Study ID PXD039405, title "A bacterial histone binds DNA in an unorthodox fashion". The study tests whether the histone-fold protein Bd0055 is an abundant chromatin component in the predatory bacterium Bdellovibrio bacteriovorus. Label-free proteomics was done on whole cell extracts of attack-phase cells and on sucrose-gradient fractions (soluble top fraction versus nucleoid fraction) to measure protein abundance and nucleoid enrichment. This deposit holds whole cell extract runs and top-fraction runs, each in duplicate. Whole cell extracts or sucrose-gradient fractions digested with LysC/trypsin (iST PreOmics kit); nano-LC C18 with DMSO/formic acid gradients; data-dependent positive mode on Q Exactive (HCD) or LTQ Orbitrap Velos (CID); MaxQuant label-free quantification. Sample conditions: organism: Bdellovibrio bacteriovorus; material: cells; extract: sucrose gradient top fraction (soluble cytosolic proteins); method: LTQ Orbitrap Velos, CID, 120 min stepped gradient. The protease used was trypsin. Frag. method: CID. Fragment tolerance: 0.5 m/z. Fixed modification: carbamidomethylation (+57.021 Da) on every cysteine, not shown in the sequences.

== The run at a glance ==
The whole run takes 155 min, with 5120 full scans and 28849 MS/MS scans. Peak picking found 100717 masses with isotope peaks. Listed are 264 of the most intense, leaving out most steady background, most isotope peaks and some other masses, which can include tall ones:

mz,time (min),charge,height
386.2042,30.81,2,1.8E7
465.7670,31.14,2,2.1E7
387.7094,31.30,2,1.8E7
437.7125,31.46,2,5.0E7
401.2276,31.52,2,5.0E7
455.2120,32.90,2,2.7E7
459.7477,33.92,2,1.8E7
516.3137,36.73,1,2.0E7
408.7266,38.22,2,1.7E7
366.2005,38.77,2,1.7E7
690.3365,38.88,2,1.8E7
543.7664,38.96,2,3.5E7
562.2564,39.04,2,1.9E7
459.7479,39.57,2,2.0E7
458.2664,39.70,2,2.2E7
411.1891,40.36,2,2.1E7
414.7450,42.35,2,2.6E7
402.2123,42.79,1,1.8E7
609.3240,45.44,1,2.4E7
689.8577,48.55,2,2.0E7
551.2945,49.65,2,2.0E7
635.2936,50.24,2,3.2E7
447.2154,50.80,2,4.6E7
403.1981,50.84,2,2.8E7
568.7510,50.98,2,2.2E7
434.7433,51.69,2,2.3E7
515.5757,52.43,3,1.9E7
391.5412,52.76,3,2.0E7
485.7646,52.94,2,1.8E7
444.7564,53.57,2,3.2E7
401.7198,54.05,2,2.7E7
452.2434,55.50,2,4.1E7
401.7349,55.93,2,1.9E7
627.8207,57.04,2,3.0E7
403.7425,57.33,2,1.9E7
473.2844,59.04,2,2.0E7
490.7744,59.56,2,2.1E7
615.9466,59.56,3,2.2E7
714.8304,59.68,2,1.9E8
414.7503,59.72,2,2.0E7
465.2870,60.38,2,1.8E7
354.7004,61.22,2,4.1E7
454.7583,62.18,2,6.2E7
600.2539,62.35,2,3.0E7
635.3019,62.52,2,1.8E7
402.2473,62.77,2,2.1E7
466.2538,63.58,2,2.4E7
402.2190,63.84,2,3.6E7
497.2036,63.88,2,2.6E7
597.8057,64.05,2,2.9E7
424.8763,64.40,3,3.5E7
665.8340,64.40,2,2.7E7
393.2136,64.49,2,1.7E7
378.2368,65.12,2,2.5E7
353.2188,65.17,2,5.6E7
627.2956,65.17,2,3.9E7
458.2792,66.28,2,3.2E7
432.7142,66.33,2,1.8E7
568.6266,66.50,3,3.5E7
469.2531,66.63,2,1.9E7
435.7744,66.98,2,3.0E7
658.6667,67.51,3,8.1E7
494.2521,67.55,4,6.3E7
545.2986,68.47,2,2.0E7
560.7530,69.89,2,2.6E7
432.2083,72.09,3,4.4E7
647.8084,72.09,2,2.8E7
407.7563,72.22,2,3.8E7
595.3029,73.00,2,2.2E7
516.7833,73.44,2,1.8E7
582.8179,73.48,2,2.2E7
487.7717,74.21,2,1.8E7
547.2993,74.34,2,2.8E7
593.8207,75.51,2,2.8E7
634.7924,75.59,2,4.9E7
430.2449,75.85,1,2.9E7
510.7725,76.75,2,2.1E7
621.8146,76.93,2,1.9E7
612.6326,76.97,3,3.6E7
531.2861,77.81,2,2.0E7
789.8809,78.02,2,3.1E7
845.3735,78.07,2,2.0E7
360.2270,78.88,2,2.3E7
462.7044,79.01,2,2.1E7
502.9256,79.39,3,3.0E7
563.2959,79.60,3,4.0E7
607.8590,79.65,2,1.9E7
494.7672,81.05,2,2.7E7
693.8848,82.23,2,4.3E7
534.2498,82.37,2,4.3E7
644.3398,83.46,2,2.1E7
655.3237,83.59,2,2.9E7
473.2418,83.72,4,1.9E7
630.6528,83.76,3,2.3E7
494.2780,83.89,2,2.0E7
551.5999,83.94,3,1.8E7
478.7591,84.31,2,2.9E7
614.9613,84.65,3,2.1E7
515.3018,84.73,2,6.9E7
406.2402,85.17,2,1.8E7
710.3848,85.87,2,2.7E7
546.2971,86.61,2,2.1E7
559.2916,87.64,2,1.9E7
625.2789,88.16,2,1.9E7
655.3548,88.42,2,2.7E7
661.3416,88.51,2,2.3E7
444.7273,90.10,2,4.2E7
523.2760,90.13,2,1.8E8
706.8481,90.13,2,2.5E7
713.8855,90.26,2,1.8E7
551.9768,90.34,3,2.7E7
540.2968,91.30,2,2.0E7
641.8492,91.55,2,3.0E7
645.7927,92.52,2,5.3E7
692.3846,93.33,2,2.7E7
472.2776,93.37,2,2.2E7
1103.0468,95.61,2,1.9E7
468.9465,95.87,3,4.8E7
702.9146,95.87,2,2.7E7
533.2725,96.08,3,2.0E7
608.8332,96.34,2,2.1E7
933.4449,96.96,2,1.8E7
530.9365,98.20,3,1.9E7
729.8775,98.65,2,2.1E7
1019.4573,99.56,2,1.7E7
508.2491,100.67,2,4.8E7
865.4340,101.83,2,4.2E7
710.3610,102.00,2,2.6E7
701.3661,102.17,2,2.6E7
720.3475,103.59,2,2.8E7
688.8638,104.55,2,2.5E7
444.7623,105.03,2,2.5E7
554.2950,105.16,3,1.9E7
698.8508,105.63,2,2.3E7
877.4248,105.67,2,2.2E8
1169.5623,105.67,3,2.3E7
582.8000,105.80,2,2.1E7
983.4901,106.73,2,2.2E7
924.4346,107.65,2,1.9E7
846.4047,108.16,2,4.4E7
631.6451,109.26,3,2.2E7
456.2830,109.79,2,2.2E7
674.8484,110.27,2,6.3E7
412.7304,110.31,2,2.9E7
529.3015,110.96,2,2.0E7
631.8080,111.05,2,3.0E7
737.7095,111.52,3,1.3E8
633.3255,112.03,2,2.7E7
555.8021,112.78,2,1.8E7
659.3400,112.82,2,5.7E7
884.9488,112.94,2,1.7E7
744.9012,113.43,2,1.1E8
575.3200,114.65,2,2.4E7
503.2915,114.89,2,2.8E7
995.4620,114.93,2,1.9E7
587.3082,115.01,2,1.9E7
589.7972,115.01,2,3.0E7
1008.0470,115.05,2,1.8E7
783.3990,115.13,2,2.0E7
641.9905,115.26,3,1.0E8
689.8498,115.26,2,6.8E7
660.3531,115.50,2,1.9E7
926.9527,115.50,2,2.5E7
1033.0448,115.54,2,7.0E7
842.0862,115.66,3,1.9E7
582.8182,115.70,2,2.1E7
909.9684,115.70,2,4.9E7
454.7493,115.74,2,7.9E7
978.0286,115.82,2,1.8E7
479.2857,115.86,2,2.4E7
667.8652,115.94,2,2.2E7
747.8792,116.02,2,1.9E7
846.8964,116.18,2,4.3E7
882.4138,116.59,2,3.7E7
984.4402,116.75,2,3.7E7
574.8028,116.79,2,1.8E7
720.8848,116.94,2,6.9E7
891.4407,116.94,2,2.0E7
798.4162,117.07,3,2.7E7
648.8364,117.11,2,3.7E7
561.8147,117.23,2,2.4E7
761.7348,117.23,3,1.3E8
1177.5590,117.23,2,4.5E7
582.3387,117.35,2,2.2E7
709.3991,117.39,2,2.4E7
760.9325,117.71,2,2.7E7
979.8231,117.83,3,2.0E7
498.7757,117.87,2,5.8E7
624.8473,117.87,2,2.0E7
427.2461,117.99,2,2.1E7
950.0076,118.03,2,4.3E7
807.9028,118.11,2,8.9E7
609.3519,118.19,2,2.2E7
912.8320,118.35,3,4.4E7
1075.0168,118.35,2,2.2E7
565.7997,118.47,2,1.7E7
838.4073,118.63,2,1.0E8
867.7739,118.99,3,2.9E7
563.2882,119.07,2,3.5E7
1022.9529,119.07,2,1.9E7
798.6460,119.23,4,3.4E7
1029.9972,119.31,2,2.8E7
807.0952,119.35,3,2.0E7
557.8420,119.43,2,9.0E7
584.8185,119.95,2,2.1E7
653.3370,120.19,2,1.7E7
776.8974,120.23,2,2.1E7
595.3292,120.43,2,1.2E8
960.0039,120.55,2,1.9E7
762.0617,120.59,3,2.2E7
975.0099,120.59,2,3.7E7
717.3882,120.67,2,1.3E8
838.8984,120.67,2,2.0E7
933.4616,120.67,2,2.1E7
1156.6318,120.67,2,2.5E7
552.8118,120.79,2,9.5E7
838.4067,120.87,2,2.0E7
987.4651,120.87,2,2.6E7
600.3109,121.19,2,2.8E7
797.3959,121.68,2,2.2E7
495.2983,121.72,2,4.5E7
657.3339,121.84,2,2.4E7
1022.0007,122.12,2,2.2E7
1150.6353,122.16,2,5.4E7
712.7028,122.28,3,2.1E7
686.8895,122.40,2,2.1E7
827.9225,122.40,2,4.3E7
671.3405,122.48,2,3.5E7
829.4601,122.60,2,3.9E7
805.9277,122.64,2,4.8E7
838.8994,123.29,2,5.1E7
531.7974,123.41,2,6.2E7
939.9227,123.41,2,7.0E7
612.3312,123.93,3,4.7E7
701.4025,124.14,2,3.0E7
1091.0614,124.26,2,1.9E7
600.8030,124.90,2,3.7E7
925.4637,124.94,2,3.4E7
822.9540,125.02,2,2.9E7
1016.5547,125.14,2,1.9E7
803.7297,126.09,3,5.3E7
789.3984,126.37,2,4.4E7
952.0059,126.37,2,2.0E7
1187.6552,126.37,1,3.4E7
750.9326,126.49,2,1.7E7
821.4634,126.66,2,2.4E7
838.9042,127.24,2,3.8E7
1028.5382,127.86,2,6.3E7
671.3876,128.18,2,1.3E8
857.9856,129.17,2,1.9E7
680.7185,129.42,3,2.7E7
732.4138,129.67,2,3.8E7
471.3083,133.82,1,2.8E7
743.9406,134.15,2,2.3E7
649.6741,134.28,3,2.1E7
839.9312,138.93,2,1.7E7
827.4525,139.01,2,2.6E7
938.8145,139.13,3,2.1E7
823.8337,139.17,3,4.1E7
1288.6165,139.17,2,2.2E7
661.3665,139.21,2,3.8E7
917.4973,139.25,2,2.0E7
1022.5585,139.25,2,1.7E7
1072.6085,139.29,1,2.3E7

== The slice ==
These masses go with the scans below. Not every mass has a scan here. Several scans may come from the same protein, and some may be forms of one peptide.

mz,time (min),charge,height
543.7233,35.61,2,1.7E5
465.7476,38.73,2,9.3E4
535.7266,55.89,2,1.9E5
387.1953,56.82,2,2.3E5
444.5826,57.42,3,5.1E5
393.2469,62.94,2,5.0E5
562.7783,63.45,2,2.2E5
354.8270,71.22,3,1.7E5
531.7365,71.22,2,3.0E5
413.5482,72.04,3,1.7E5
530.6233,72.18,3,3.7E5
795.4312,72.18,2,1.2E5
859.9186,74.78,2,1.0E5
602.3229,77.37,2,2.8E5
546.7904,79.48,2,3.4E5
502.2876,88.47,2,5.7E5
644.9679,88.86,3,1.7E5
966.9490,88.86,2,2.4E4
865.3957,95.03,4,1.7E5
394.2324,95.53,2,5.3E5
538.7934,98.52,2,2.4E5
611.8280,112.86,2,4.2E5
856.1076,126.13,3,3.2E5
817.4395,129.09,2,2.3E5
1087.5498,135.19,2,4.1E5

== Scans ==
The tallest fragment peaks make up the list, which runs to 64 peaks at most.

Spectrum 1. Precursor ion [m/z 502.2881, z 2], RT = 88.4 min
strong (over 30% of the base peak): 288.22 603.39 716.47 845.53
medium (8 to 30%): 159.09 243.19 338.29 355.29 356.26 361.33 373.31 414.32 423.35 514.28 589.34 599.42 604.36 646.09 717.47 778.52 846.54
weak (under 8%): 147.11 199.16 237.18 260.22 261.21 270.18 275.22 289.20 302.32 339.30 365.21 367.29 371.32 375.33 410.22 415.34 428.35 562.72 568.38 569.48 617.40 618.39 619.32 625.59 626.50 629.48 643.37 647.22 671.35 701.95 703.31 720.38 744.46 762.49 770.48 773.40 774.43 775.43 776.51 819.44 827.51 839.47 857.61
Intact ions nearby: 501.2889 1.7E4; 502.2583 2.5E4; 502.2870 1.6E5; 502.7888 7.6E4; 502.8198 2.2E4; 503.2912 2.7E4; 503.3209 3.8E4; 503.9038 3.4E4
Ion assignments: 147.11 is y1; 361.33 is y3; 603.39 is y5; 716.47 is y6; 845.53 is y7; 423.35 is y7(2+); 159.09 is b2; 288.22 is b3; 514.28 is b5; 643.37 is b6; 744.46 is b7; 857.61 is b8; 243.19 is y2-NH3; 827.51 is y7-H2O; 414.32 is y7-H2O(2+); 270.18 is b3-H2O; 839.47 is b8-H2O; 604.36 is y5 iso1; 717.47 is y6 iso1; 846.54 is y7 iso1
Proposed sequence: SAELLETLK
Chance of being right: 0.99
From: Isoleucine--tRNA ligase (ileS, Q6MKX0)

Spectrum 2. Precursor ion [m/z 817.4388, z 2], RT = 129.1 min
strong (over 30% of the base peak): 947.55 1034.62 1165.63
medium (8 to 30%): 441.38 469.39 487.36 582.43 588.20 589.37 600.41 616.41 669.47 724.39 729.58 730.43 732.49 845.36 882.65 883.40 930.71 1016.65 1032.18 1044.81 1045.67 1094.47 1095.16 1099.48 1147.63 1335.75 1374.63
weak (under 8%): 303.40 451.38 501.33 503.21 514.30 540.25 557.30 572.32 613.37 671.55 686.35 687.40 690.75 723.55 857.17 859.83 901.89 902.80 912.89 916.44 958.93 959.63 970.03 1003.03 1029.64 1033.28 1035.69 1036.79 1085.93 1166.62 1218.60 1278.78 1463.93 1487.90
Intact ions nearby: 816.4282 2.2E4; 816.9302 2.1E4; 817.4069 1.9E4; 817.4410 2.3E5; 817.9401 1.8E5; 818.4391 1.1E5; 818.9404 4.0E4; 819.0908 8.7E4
Ion assignments: 487.36 is y4; 616.41 is y5; 729.58 is y6; 947.55 is y8; 1034.62 is y9; 1165.63 is y10; 1278.78 is y11; 1335.75 is y12; 1463.93 is y14; 732.49 is y14(2+); 600.41 is b7; 687.40 is b8; 1147.63 is b12; 1374.63 is b14; 1487.90 is b15; 1016.65 is y9-H2O; 451.38 is b6-H2O; 582.43 is b7-H2O; 669.47 is b8-H2O; 441.38 is a6; 572.32 is a7; 469.39 is b6 or y4-H2O; 1035.69 is y9 iso1; 1166.62 is y10 iso1
Proposed sequence: AVGAGIMSMSLENILK
Chance of being right: 0.99
From: Isoleucine--tRNA ligase (ileS, Q6MKX0)

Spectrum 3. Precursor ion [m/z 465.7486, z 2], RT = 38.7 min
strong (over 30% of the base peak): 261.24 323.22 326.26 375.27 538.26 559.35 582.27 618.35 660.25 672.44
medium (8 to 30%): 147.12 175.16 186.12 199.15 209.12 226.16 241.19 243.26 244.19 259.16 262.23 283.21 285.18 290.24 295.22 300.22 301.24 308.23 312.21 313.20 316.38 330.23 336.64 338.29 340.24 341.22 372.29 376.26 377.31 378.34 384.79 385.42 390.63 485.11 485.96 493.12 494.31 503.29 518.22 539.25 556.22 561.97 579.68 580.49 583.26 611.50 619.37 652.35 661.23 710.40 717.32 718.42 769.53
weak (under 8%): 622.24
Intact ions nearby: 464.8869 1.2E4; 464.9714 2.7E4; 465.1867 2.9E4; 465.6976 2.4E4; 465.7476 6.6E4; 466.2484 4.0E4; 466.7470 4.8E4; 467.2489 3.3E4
Ion assignments: 147.12 is y1; 261.24 is y2; 375.27 is y3; 559.35 is y5; 672.44 is y6; 259.16 is b2; 372.29 is b3; 556.22 is b5; 244.19 is y2-NH3; 241.19 is b2-H2O; 538.26 is b5-H2O; 652.35 is b6-H2O; 376.26 is y3 iso1
Proposed sequence: EELIANNK
Chance of being right: 0.99
From: Isoleucine--tRNA ligase (ileS, Q6MKX0)

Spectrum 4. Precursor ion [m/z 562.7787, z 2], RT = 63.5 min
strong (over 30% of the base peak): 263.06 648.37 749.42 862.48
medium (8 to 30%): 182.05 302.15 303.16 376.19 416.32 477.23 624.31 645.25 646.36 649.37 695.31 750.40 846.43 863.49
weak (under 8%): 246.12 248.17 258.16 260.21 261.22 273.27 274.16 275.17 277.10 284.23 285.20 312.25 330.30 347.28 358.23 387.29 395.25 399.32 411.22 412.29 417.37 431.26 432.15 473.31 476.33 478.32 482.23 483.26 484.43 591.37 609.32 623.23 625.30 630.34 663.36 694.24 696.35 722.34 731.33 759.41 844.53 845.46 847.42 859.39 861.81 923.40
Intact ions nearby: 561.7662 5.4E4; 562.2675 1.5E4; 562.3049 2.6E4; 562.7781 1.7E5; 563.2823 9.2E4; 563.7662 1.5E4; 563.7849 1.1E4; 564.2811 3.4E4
Ion assignments: 248.17 is y2; 591.37 is y5; 648.37 is y6; 749.42 is y7; 862.48 is y8; 263.06 is b2; 376.19 is b3; 477.23 is b4; 663.36 is b6; 630.34 is y6-H2O; 731.33 is y7-H2O; 844.53 is y8-H2O; 845.46 is y8-NH3; 358.23 is b3-H2O; 645.25 is b6-H2O; 859.39 is b8-H2O; 478.32 is b4 iso1; 649.37 is y6 iso1; 750.40 is y7 iso1; 863.49 is y8 iso1
Proposed sequence: DM[Oxidation]ITGETLTK
Chance of being right: 0.99
From: Isoleucine--tRNA ligase (ileS, Q6MKX0)

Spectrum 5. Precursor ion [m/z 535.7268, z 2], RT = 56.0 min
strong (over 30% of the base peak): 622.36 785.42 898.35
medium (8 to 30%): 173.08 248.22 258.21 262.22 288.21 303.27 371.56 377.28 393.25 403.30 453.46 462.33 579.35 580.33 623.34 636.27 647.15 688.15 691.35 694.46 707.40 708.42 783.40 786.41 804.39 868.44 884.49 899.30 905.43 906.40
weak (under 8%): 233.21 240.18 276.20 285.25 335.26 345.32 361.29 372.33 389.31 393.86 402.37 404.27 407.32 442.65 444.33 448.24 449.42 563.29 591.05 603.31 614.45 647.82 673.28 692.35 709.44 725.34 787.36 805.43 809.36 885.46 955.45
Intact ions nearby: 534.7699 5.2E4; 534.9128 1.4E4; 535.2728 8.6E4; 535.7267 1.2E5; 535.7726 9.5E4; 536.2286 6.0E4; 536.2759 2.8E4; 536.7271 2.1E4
Ion assignments: 262.22 is y2; 377.28 is y3; 636.27 is y5; 783.40 is y6; 898.35 is y7; 173.08 is b2; 288.21 is b3; 563.29 is b5; 694.46 is b6; 809.36 is b7; 906.40 is b8-H2O; 899.30 is y7 iso1
Proposed sequence: TADFQMDDK
Chance of being right: 0.99
From: Isoleucine--tRNA ligase (ileS, Q6MKX0)

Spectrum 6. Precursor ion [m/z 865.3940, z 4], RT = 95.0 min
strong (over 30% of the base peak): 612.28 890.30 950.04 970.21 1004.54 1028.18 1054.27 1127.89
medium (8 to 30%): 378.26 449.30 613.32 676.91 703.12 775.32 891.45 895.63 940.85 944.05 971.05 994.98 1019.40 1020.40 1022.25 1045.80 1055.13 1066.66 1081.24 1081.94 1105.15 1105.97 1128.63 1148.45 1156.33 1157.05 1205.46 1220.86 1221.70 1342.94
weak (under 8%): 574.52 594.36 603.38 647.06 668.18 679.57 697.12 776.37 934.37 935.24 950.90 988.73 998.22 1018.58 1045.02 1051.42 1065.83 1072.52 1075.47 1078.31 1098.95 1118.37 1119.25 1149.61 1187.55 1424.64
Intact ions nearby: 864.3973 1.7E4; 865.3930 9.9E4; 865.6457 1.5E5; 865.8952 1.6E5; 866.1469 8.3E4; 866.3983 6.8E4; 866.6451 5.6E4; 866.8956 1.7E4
Ion assignments: 378.26 is y3; 449.30 is y4; 612.28 is y5; 775.32 is y6; 890.30 is y7; 1019.40 is y8; 1148.45 is y9; 1205.46 is y10; 603.38 is y10(2+); 676.91 is y11(2+); 1065.83 is y19(2+); 934.37 is b18(2+); 970.21 is b19(2+); 1018.58 is b20(2+); 1054.27 is b21(2+); 703.12 is b21(3+); 1127.89 is b22(2+); 1156.33 is b23(2+); 1220.86 is b24(2+); 1342.94 is b26(2+); 895.63 is b26(3+); 950.04 is b27(3+); 1004.54 is b28(3+); 1028.18 is b29(3+); 1081.24 is b30(3+); 1105.15 is b31(3+); 1187.55 is y10-H2O; 1045.02 is b21-H2O(2+); 613.32 is y5 iso1; 776.37 is y6 iso1; 891.45 is y7 iso1; 1020.40 is y8 iso1; 1149.61 is y9 iso1
Proposed sequence: IISSDHVTTESGTGVVHM[Oxidation]APAFGEEDYYACAK
Chance of being right: 0.99
From: Isoleucine--tRNA ligase (ileS, Q6MKX0)

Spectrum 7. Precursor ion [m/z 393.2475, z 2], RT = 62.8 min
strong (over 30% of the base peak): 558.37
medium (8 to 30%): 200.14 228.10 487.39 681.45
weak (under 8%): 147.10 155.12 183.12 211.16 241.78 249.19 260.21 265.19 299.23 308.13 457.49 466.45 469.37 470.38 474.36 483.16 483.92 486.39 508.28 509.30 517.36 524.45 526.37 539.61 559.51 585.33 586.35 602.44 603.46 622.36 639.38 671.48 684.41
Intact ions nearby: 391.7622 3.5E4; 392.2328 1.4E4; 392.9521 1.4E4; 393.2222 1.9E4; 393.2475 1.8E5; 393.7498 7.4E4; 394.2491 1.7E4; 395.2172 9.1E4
Ion assignments: 147.10 is y1; 487.39 is y4; 558.37 is y5; 228.10 is b2; 299.23 is b3; 639.38 is b6; 200.14 is a2; 559.51 is y5 iso1
Proposed sequence: NLAQVLK
Chance of being right: 0.99
From: Isoleucine--tRNA ligase (ileS, Q6MKX0)

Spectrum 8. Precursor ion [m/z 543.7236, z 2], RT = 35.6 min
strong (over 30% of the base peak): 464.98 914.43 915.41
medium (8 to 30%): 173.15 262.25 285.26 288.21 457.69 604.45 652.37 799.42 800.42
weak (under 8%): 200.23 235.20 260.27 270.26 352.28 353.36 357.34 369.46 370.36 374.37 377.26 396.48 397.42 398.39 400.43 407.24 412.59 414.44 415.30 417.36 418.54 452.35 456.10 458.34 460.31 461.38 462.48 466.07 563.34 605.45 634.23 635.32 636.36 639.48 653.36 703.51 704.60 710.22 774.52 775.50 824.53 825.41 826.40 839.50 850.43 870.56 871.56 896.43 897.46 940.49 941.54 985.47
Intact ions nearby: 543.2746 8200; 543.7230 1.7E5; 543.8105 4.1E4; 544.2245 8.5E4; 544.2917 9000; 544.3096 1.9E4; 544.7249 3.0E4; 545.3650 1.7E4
Compared with scan 5, the neutral mass is about 15.99 Da heavier. Recurring here: that scan's b2, b3, b5, y2 and y3. Shifted by that mass: that scan's b7 to 825.41, y5 to 652.37, y6 to 799.42, y7 to 914.43.
Ion assignments: 262.25 is y2; 377.26 is y3; 652.37 is y5; 799.42 is y6; 914.43 is y7; 457.69 is y7(2+); 985.47 is y8; 173.15 is b2; 288.21 is b3; 563.34 is b5; 825.41 is b7; 940.49 is b8; 635.32 is y5-NH3; 896.43 is y7-H2O; 897.46 is y7-NH3; 270.26 is b3-H2O; 417.36 is b4-H2O; 260.27 is a3; 407.24 is a4; 636.36 is y5-NH3 iso1; 653.36 is y5 iso1; 800.42 is y6 iso1; 826.40 is b7 iso1; 915.41 is y7 iso1; 941.54 is b8 iso1
Proposed sequence: TADFQM[Oxidation]DDK
Chance of being right: 0.99
From: Isoleucine--tRNA ligase (ileS, Q6MKX0)

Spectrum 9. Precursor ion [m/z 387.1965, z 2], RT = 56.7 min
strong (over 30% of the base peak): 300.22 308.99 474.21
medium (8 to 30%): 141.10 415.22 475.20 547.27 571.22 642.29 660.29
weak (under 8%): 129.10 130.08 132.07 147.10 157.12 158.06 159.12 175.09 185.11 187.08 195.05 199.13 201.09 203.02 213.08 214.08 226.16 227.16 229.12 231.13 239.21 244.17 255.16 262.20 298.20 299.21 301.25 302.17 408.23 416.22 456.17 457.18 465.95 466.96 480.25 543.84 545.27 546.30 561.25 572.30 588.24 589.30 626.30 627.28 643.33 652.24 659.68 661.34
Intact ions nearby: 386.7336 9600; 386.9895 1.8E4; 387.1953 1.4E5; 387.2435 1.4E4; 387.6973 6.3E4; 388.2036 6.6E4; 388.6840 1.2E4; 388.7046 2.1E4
Ion assignments: 132.07 is y1; 300.22 is y3; 415.22 is y4; 231.13 is b2; 474.21 is b4; 571.22 is b5; 185.11 is y2-H2O; 213.08 is b2-H2O; 456.17 is b4-H2O; 642.29 is b6 or y6; 416.22 is y4 iso1; 475.20 is b4 iso1; 572.30 is b5 iso1
Proposed sequence: MVQDPAI
Chance of being right: 0.95
From: Isoleucine--tRNA ligase (ileS, Q6MKX0)

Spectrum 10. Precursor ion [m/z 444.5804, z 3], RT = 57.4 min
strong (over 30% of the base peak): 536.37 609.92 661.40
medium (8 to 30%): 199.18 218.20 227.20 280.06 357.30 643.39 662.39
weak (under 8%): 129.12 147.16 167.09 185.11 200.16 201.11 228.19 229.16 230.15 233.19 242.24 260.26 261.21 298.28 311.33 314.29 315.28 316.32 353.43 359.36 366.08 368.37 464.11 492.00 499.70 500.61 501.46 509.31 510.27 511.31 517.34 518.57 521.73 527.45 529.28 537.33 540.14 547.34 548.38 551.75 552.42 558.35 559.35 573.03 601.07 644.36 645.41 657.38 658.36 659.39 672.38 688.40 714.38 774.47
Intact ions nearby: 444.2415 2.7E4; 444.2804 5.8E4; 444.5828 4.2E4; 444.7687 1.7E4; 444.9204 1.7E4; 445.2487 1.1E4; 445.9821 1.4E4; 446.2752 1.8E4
Ion assignments: 147.16 is y1; 558.35 is y5; 280.06 is y5(2+); 672.38 is y6; 536.37 is y10(2+); 609.92 is y11(2+); 547.34 is b5; 774.47 is b7; 643.39 is b6-NH3; 233.19 is a2; 548.38 is b5 iso1; 559.35 is y5 iso1; 644.36 is b6-NH3 iso1
Proposed sequence: IFAQSLNPEGKK
Chance of being right: 0.99
From: Isoleucine--tRNA ligase (ileS, Q6MKX0)

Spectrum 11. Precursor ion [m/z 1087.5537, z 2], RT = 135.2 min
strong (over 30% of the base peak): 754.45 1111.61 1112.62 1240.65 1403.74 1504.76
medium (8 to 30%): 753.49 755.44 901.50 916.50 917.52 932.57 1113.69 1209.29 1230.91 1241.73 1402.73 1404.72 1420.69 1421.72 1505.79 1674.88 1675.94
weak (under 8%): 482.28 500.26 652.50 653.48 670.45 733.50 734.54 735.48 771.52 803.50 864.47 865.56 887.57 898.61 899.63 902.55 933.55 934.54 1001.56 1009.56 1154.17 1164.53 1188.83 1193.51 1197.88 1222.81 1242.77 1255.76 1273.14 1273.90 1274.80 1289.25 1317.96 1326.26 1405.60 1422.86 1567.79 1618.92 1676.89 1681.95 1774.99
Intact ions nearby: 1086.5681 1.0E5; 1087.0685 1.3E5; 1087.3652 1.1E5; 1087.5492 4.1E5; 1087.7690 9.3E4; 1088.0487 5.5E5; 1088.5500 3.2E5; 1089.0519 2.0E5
Ion assignments: 754.45 is y6; 901.50 is y7; 1111.61 is y9; 1240.65 is y10; 1403.74 is y11; 1504.76 is y12; 1674.88 is y14; 887.57 is y15(2+); 500.26 is b5; 670.45 is b7; 771.52 is b8; 934.54 is b9; 1420.69 is b13; 482.28 is b5-H2O; 652.50 is b7-H2O; 753.49 is b8-H2O; 916.50 is b9-H2O; 1255.76 is b12-H2O; 1402.73 is b13-H2O; 755.44 is y6 iso1; 902.55 is y7 iso1; 917.52 is b9-H2O iso1; 1112.62 is y9 iso1; 1241.73 is y10 iso1; 1404.72 is y11 iso1; 1421.72 is b13 iso1; 1505.79 is y12 iso1; 1675.94 is y14 iso1
Proposed sequence: GTELVGLTYEPLFPYFGDR
Chance of being right: 0.90
From: Isoleucine--tRNA ligase (ileS, Q6MKX0)

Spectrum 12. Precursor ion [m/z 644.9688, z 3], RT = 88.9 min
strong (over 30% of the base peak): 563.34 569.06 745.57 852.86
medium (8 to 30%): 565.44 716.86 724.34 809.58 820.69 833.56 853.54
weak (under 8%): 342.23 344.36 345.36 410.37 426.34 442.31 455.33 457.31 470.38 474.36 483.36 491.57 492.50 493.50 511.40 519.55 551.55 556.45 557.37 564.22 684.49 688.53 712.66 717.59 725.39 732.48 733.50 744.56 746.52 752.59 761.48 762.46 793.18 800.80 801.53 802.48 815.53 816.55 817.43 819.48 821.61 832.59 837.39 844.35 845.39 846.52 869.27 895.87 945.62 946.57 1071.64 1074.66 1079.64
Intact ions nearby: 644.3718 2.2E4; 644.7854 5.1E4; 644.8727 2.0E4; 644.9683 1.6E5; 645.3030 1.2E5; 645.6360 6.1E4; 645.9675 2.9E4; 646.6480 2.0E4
Ion assignments: 762.46 is y6; 819.48 is y7; 565.44 is y9(2+); 716.86 is y12(2+); 745.57 is y13(2+); 809.58 is y14(2+); 852.86 is y15(2+); 569.06 is y15(3+)
Proposed sequence: EVSQGGFVFYGNYNSHK
Chance of being right: 0.99
From: Pyridoxine/pyridoxamine 5'-phosphate oxidase (pdxH, Q6MK45)

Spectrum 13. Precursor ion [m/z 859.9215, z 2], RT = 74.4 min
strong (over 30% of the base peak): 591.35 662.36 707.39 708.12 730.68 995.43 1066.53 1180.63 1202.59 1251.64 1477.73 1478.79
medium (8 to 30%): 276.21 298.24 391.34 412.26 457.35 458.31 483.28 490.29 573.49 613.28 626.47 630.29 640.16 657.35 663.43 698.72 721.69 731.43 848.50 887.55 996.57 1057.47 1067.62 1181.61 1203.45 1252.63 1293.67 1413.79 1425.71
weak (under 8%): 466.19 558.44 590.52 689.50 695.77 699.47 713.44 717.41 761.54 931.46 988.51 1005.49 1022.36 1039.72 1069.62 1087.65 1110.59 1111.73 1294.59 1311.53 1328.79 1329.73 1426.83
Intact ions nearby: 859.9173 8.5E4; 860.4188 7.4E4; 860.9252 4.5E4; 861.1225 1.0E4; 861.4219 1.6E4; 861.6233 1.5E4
Ion assignments: 276.21 is y2; 391.34 is y3; 490.29 is y4; 591.35 is y5; 662.36 is y6; 761.54 is y7; 848.50 is y8; 995.43 is y9; 1066.53 is y10; 1180.63 is y11; 1251.64 is y12; 626.47 is y12(2+); 1477.73 is y14; 1057.47 is b10; 1328.79 is b13; 707.39 is b7-NH3; 1110.59 is b11-H2O; 1311.53 is b13-NH3; 1425.71 is b14-H2O; 663.43 is y6 iso1; 996.57 is y9 iso1; 1067.62 is y10 iso1; 1181.61 is y11 iso1; 1252.63 is y12 iso1; 1329.73 is b13 iso1; 1478.79 is y14 iso1
Proposed sequence: QIPEANAM[Oxidation]SVATVDEK
Chance of being right: 0.99
From: Pyridoxine/pyridoxamine 5'-phosphate oxidase (pdxH, Q6MK45)

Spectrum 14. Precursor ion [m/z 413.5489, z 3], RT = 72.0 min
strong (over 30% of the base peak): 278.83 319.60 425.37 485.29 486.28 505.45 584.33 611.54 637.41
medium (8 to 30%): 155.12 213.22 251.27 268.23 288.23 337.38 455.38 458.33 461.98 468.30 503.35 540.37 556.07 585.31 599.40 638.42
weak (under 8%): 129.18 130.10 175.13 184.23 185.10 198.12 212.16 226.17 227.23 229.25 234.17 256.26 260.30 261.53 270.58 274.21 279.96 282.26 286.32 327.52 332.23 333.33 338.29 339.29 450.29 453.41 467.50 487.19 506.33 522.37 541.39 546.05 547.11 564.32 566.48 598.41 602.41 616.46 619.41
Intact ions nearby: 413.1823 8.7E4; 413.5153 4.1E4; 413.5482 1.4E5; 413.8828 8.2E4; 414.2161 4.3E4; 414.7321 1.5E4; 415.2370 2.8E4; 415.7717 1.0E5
Ion assignments: 175.13 is y1; 288.23 is y2; 425.37 is y3; 540.37 is y4; 637.41 is y5; 319.60 is y5(2+); 461.98 is y7(2+); 505.45 is y8(2+); 337.38 is y8(3+); 556.07 is y9(2+); 503.35 is b4; 602.41 is b5; 522.37 is y4-H2O; 212.16 is b2-H2O; 485.29 is b4-H2O; 584.33 is b5-H2O; 541.39 is y4 iso1; 585.31 is b5-H2O iso1; 638.42 is y5 iso1
Proposed sequence: QTSWVPDHLR
Chance of being right: 0.99
From: Isoleucine--tRNA ligase (ileS, Q6MKX0)

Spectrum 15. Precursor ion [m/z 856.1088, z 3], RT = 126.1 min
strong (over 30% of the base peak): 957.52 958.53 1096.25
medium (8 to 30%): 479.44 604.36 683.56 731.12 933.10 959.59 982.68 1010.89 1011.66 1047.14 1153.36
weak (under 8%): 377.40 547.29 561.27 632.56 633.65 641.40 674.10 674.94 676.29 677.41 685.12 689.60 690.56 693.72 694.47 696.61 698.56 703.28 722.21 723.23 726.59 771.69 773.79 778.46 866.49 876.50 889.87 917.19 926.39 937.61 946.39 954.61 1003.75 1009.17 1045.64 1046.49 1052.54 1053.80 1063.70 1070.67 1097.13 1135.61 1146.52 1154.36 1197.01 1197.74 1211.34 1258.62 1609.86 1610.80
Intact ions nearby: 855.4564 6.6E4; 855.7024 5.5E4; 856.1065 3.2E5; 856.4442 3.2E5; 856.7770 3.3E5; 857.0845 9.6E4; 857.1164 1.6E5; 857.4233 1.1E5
Ion assignments: 561.27 is y4; 676.29 is y5; 957.52 is y8; 479.44 is y8(2+); 1070.67 is y9; 694.47 is y12(2+); 604.36 is y16(3+); 698.56 is b13(2+); 1609.86 is b15; 1003.75 is b19(2+); 1096.25 is b20(2+); 1153.36 is b21(2+); 1052.54 is y9-H2O; 677.41 is y5 iso1; 958.53 is y8 iso1
Proposed sequence: LSQIGAWASHQSETIPALDWLSR
Chance of being right: 0.99
From: Pyridoxine/pyridoxamine 5'-phosphate oxidase (pdxH, Q6MK45)

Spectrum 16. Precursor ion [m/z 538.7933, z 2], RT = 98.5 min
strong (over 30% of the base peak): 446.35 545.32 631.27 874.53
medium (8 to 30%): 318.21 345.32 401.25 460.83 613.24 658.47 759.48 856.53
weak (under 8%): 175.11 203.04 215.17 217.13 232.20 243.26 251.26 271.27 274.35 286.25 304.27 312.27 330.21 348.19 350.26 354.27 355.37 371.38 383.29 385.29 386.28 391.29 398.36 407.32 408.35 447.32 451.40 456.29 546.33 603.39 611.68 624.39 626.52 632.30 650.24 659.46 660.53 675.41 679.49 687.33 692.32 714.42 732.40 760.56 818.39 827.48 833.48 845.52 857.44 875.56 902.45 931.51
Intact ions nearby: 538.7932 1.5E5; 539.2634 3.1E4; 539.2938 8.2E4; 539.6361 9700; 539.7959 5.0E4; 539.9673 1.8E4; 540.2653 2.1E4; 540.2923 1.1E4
Ion assignments: 232.20 is y2; 345.32 is y3; 446.35 is y4; 545.32 is y5; 658.47 is y6; 759.48 is y7; 874.53 is y8; 203.04 is b2; 318.21 is b3; 631.27 is b6; 732.40 is b7; 845.52 is b8; 902.45 is b9; 215.17 is y2-NH3; 856.53 is y8-H2O; 401.25 is b4-H2O; 613.24 is b6-H2O; 714.42 is b7-H2O; 827.48 is b8-H2O; 391.29 is a4; 603.39 is a6; 447.32 is y4 iso1; 546.33 is y5 iso1; 632.30 is b6 iso1; 659.46 is y6 iso1; 760.56 is y7 iso1; 875.56 is y8 iso1
Proposed sequence: AMDTLVTLGR
Chance of being right: 0.99
From: Isoleucine--tRNA ligase (ileS, Q6MKX0)

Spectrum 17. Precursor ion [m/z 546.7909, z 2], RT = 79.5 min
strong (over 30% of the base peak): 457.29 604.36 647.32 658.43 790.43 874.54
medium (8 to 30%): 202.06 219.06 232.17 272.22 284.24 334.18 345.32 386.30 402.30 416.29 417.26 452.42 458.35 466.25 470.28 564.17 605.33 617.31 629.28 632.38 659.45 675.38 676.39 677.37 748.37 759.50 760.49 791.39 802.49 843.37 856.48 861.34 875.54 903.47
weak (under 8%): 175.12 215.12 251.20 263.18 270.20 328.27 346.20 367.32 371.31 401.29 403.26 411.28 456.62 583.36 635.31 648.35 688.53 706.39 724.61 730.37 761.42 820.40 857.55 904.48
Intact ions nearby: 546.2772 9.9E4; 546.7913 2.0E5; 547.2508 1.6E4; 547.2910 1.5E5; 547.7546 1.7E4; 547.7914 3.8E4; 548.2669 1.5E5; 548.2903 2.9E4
Against scan 16, this peptide measures about 16.00 Da heavier. The peaks in common include scan 16's y2, y3, y6, y7 and y8. Moved by the same mass: scan 16's b2 to 219.06, b3 to 334.18, b6 to 647.32, b7 to 748.37, b8 to 861.34.
Ion assignments: 175.12 is y1; 232.17 is y2; 345.32 is y3; 658.43 is y6; 759.50 is y7; 874.54 is y8; 219.06 is b2; 334.18 is b3; 647.32 is b6; 748.37 is b7; 861.34 is b8; 215.12 is y2-NH3; 328.27 is y3-NH3; 856.48 is y8-H2O; 417.26 is b4-H2O; 629.28 is b6-H2O; 730.37 is b7-H2O; 843.37 is b8-H2O; 648.35 is b6 iso1; 659.45 is y6 iso1; 760.49 is y7 iso1; 875.54 is y8 iso1
Proposed sequence: AM[Oxidation]DTLVTLGR
Chance of being right: 0.99
From: Isoleucine--tRNA ligase (ileS, Q6MKX0)

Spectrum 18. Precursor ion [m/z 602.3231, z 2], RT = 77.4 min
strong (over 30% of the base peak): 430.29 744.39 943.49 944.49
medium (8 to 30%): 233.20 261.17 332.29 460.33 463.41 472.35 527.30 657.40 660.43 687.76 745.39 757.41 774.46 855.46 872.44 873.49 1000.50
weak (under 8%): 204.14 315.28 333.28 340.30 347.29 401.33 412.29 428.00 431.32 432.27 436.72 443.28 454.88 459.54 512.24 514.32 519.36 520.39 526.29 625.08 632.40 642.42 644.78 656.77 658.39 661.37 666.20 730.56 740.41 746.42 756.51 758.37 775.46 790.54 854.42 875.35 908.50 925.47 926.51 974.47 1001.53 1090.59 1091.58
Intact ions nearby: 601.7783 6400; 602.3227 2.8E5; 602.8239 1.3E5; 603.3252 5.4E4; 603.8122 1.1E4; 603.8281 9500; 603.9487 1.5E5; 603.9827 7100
Against scan 10, this peptide measures about 128.09 Da lighter. Recurring here: scan 10's b7. Moved by the same mass, divided by the ion's charge: scan 10's y5 to 430.29 (y4 here), y10(2+) to 472.35 (y9(2+) here).
Ion assignments: 204.14 is y2; 430.29 is y4; 657.40 is y6; 744.39 is y7; 872.44 is y8; 943.49 is y9; 472.35 is y9(2+); 1090.59 is y10; 261.17 is b2; 332.29 is b3; 460.33 is b4; 660.43 is b6; 774.46 is b7; 1000.50 is b9; 412.29 is y4-H2O; 526.29 is y5-H2O; 527.30 is y5-NH3; 855.46 is y8-NH3; 925.47 is y9-H2O; 926.51 is y9-NH3; 463.41 is y9-H2O(2+); 443.28 is b4-NH3; 642.42 is b6-H2O; 756.51 is b7-H2O; 757.41 is b7-NH3; 233.20 is a2; 519.36 is a5; 632.40 is a6; 431.32 is y4 iso1; 658.39 is y6 iso1; 661.37 is b6 iso1; 745.39 is y7 iso1; 758.37 is b7-NH3 iso1; 775.46 is b7 iso1; 873.49 is y8 iso1; 944.49 is y9 iso1; 1001.53 is b9 iso1; 1091.58 is y10 iso1
Proposed sequence: IFAQSLNPEGK
Chance of being right: 0.99
From: Isoleucine--tRNA ligase (ileS, Q6MKX0)

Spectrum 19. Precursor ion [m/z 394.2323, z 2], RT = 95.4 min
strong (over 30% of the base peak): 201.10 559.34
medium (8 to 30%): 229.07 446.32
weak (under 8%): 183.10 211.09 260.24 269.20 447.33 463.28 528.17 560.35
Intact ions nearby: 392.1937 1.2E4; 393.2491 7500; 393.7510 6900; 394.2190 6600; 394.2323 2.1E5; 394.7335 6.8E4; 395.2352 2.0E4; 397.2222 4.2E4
Ion assignments: 260.24 is y2; 446.32 is y4; 559.34 is y5; 229.07 is b2; 528.17 is b5; 211.09 is b2-H2O; 201.10 is a2; 447.33 is y4 iso1; 560.35 is y5 iso1
Proposed sequence: DIIADLK
Chance of being right: 0.50
Could also be: DLIADLK - 0.50
Mass alone cannot separate the I and L versions.
From: Isoleucine--tRNA ligase (ileS, Q6MKX0)

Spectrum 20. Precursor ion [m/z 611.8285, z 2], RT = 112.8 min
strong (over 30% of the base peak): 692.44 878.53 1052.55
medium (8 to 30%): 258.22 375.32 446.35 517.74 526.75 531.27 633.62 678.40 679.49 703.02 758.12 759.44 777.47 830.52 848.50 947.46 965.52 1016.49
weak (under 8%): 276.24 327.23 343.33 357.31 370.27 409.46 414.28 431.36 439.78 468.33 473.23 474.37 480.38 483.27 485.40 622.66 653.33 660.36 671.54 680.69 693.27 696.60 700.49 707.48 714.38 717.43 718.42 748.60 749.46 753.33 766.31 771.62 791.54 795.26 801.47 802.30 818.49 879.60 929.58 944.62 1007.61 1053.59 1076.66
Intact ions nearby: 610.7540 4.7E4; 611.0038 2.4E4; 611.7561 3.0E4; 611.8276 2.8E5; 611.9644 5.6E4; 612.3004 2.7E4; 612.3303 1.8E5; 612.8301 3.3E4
Ion assignments: 276.24 is y2; 375.32 is y3; 446.35 is y4; 692.44 is y6; 878.53 is y7; 439.78 is y7(2+); 965.52 is y8; 483.27 is y8(2+); 1052.55 is y9; 526.75 is y9(2+); 258.22 is b3; 531.27 is b5; 678.40 is b6; 777.47 is b7; 848.50 is b8; 947.46 is b9; 1076.66 is b10; 357.31 is y3-H2O; 327.23 is b4-H2O; 660.36 is b6-H2O; 759.44 is b7-H2O; 830.52 is b8-H2O; 929.58 is b9-H2O; 749.46 is a7; 679.49 is b6 iso1; 693.27 is y6 iso1; 879.60 is y7 iso1; 1053.59 is y9 iso1
Proposed sequence: AVSSWFVAVEK
Chance of being right: 0.99
From: Isoleucine--tRNA ligase (ileS, Q6MKX0)

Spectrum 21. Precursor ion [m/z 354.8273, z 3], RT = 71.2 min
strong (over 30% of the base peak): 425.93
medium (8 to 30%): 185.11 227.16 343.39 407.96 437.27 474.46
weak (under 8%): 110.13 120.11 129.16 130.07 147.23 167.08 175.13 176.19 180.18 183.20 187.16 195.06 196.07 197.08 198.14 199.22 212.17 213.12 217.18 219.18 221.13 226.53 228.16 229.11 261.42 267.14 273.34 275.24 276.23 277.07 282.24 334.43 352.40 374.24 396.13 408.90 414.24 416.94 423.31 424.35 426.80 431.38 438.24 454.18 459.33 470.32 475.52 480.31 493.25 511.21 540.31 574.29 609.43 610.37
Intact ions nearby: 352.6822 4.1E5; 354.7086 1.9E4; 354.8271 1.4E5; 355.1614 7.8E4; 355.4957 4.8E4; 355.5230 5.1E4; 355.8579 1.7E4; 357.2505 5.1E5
Ion assignments: 175.13 is y1; 437.27 is y3; 574.29 is y4; 352.40 is y5(2+); 425.93 is y6(2+); 474.46 is y7(2+); 213.12 is b2; 343.39 is y5-H2O(2+); 195.06 is b2-H2O; 185.11 is a2; 110.13 is imm. H; 120.11 is imm. F; 438.24 is y3 iso1
Proposed sequence: DPFEHFDR
Chance of being right: 0.99
From: Pyridoxine/pyridoxamine 5'-phosphate oxidase (pdxH, Q6MK45)

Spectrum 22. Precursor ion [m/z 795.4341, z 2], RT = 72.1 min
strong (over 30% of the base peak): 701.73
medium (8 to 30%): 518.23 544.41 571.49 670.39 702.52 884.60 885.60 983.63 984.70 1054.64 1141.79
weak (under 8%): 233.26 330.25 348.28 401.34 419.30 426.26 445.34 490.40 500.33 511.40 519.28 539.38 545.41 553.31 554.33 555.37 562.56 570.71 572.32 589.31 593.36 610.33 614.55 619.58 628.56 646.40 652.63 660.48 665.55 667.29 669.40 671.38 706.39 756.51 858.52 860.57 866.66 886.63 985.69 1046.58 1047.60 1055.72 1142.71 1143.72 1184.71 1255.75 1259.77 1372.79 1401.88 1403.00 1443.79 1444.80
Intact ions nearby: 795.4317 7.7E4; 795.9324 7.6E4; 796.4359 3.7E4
Ion assignments: 445.34 is y4; 544.41 is y5; 756.51 is y7; 884.60 is y8; 983.63 is y9; 1054.64 is y10; 1141.79 is y11; 571.49 is y11(2+); 1401.88 is y13; 701.73 is y13(2+); 706.39 is b7; 1046.58 is b10; 1259.77 is b12; 1372.79 is b13; 1443.79 is b14; 866.66 is y8-H2O; 518.23 is b5-H2O; 589.31 is b6-H2O; 545.41 is y5 iso1; 885.60 is y8 iso1; 984.70 is y9 iso1; 1047.60 is b10 iso1; 1055.72 is y10 iso1; 1142.71 is y11 iso1; 1403.00 is y13 iso1; 1444.80 is b14 iso1
Proposed sequence: STPYSAVKPDVNLAK
Chance of being right: 0.99
From: Isoleucine--tRNA ligase (ileS, Q6MKX0)

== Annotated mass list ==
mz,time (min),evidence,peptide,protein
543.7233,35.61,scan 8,TADFQM[Oxidation]DDK,ileS
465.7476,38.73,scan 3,EELIANNK,ileS
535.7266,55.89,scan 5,TADFQMDDK,ileS
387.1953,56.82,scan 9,MVQDPAI,ileS
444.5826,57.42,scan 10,IFAQSLNPEGKK,ileS
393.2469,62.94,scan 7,NLAQVLK,ileS
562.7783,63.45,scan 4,DM[Oxidation]ITGETLTK,ileS
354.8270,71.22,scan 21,DPFEHFDR,pdxH
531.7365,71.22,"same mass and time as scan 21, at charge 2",DPFEHFDR,pdxH
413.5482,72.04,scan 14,QTSWVPDHLR,ileS
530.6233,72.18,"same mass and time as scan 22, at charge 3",STPYSAVKPDVNLAK,ileS
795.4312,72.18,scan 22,STPYSAVKPDVNLAK,ileS
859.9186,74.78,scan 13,QIPEANAM[Oxidation]SVATVDEK,pdxH
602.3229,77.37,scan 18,IFAQSLNPEGK,ileS
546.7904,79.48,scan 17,AM[Oxidation]DTLVTLGR,ileS
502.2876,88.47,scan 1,SAELLETLK,ileS
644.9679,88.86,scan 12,EVSQGGFVFYGNYNSHK,pdxH
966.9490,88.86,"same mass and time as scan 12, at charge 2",EVSQGGFVFYGNYNSHK,pdxH
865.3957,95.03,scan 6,IISSDHVTTESGTGVVHM[Oxidation]APAFGEEDYYACAK,ileS
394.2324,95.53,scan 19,DIIADLK (I or L uncertain),ileS
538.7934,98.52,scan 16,AMDTLVTLGR,ileS
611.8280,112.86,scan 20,AVSSWFVAVEK,ileS
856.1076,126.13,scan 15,LSQIGAWASHQSETIPALDWLSR,pdxH
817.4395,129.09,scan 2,AVGAGIMSMSLENILK,ileS
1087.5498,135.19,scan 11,GTELVGLTYEPLFPYFGDR,ileS

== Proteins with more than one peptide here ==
- Scans 1, 2, 3, 4, 5, 6, 7, 8, 9, 10, 11, 14, 16, 17, 18, 19, 20 and 22: 16 peptides of Isoleucine--tRNA ligase (ileS, Q6MKX0). These scans cover residues 8-22, 36-47, 208-214, 290-308, 316-347, 380-386, 415-425, 428-445, 779-785, 814-823, 846-854, 900-915, 984-992 and 1012-1021 of its 1056 residues.
- Scans 12, 13, 15 and 21: 4 peptides of Pyridoxine/pyridoxamine 5'-phosphate oxidase (pdxH, Q6MK45). These scans cover residues 7-14, 23-38, 50-66 and 113-135 of its 196 residues.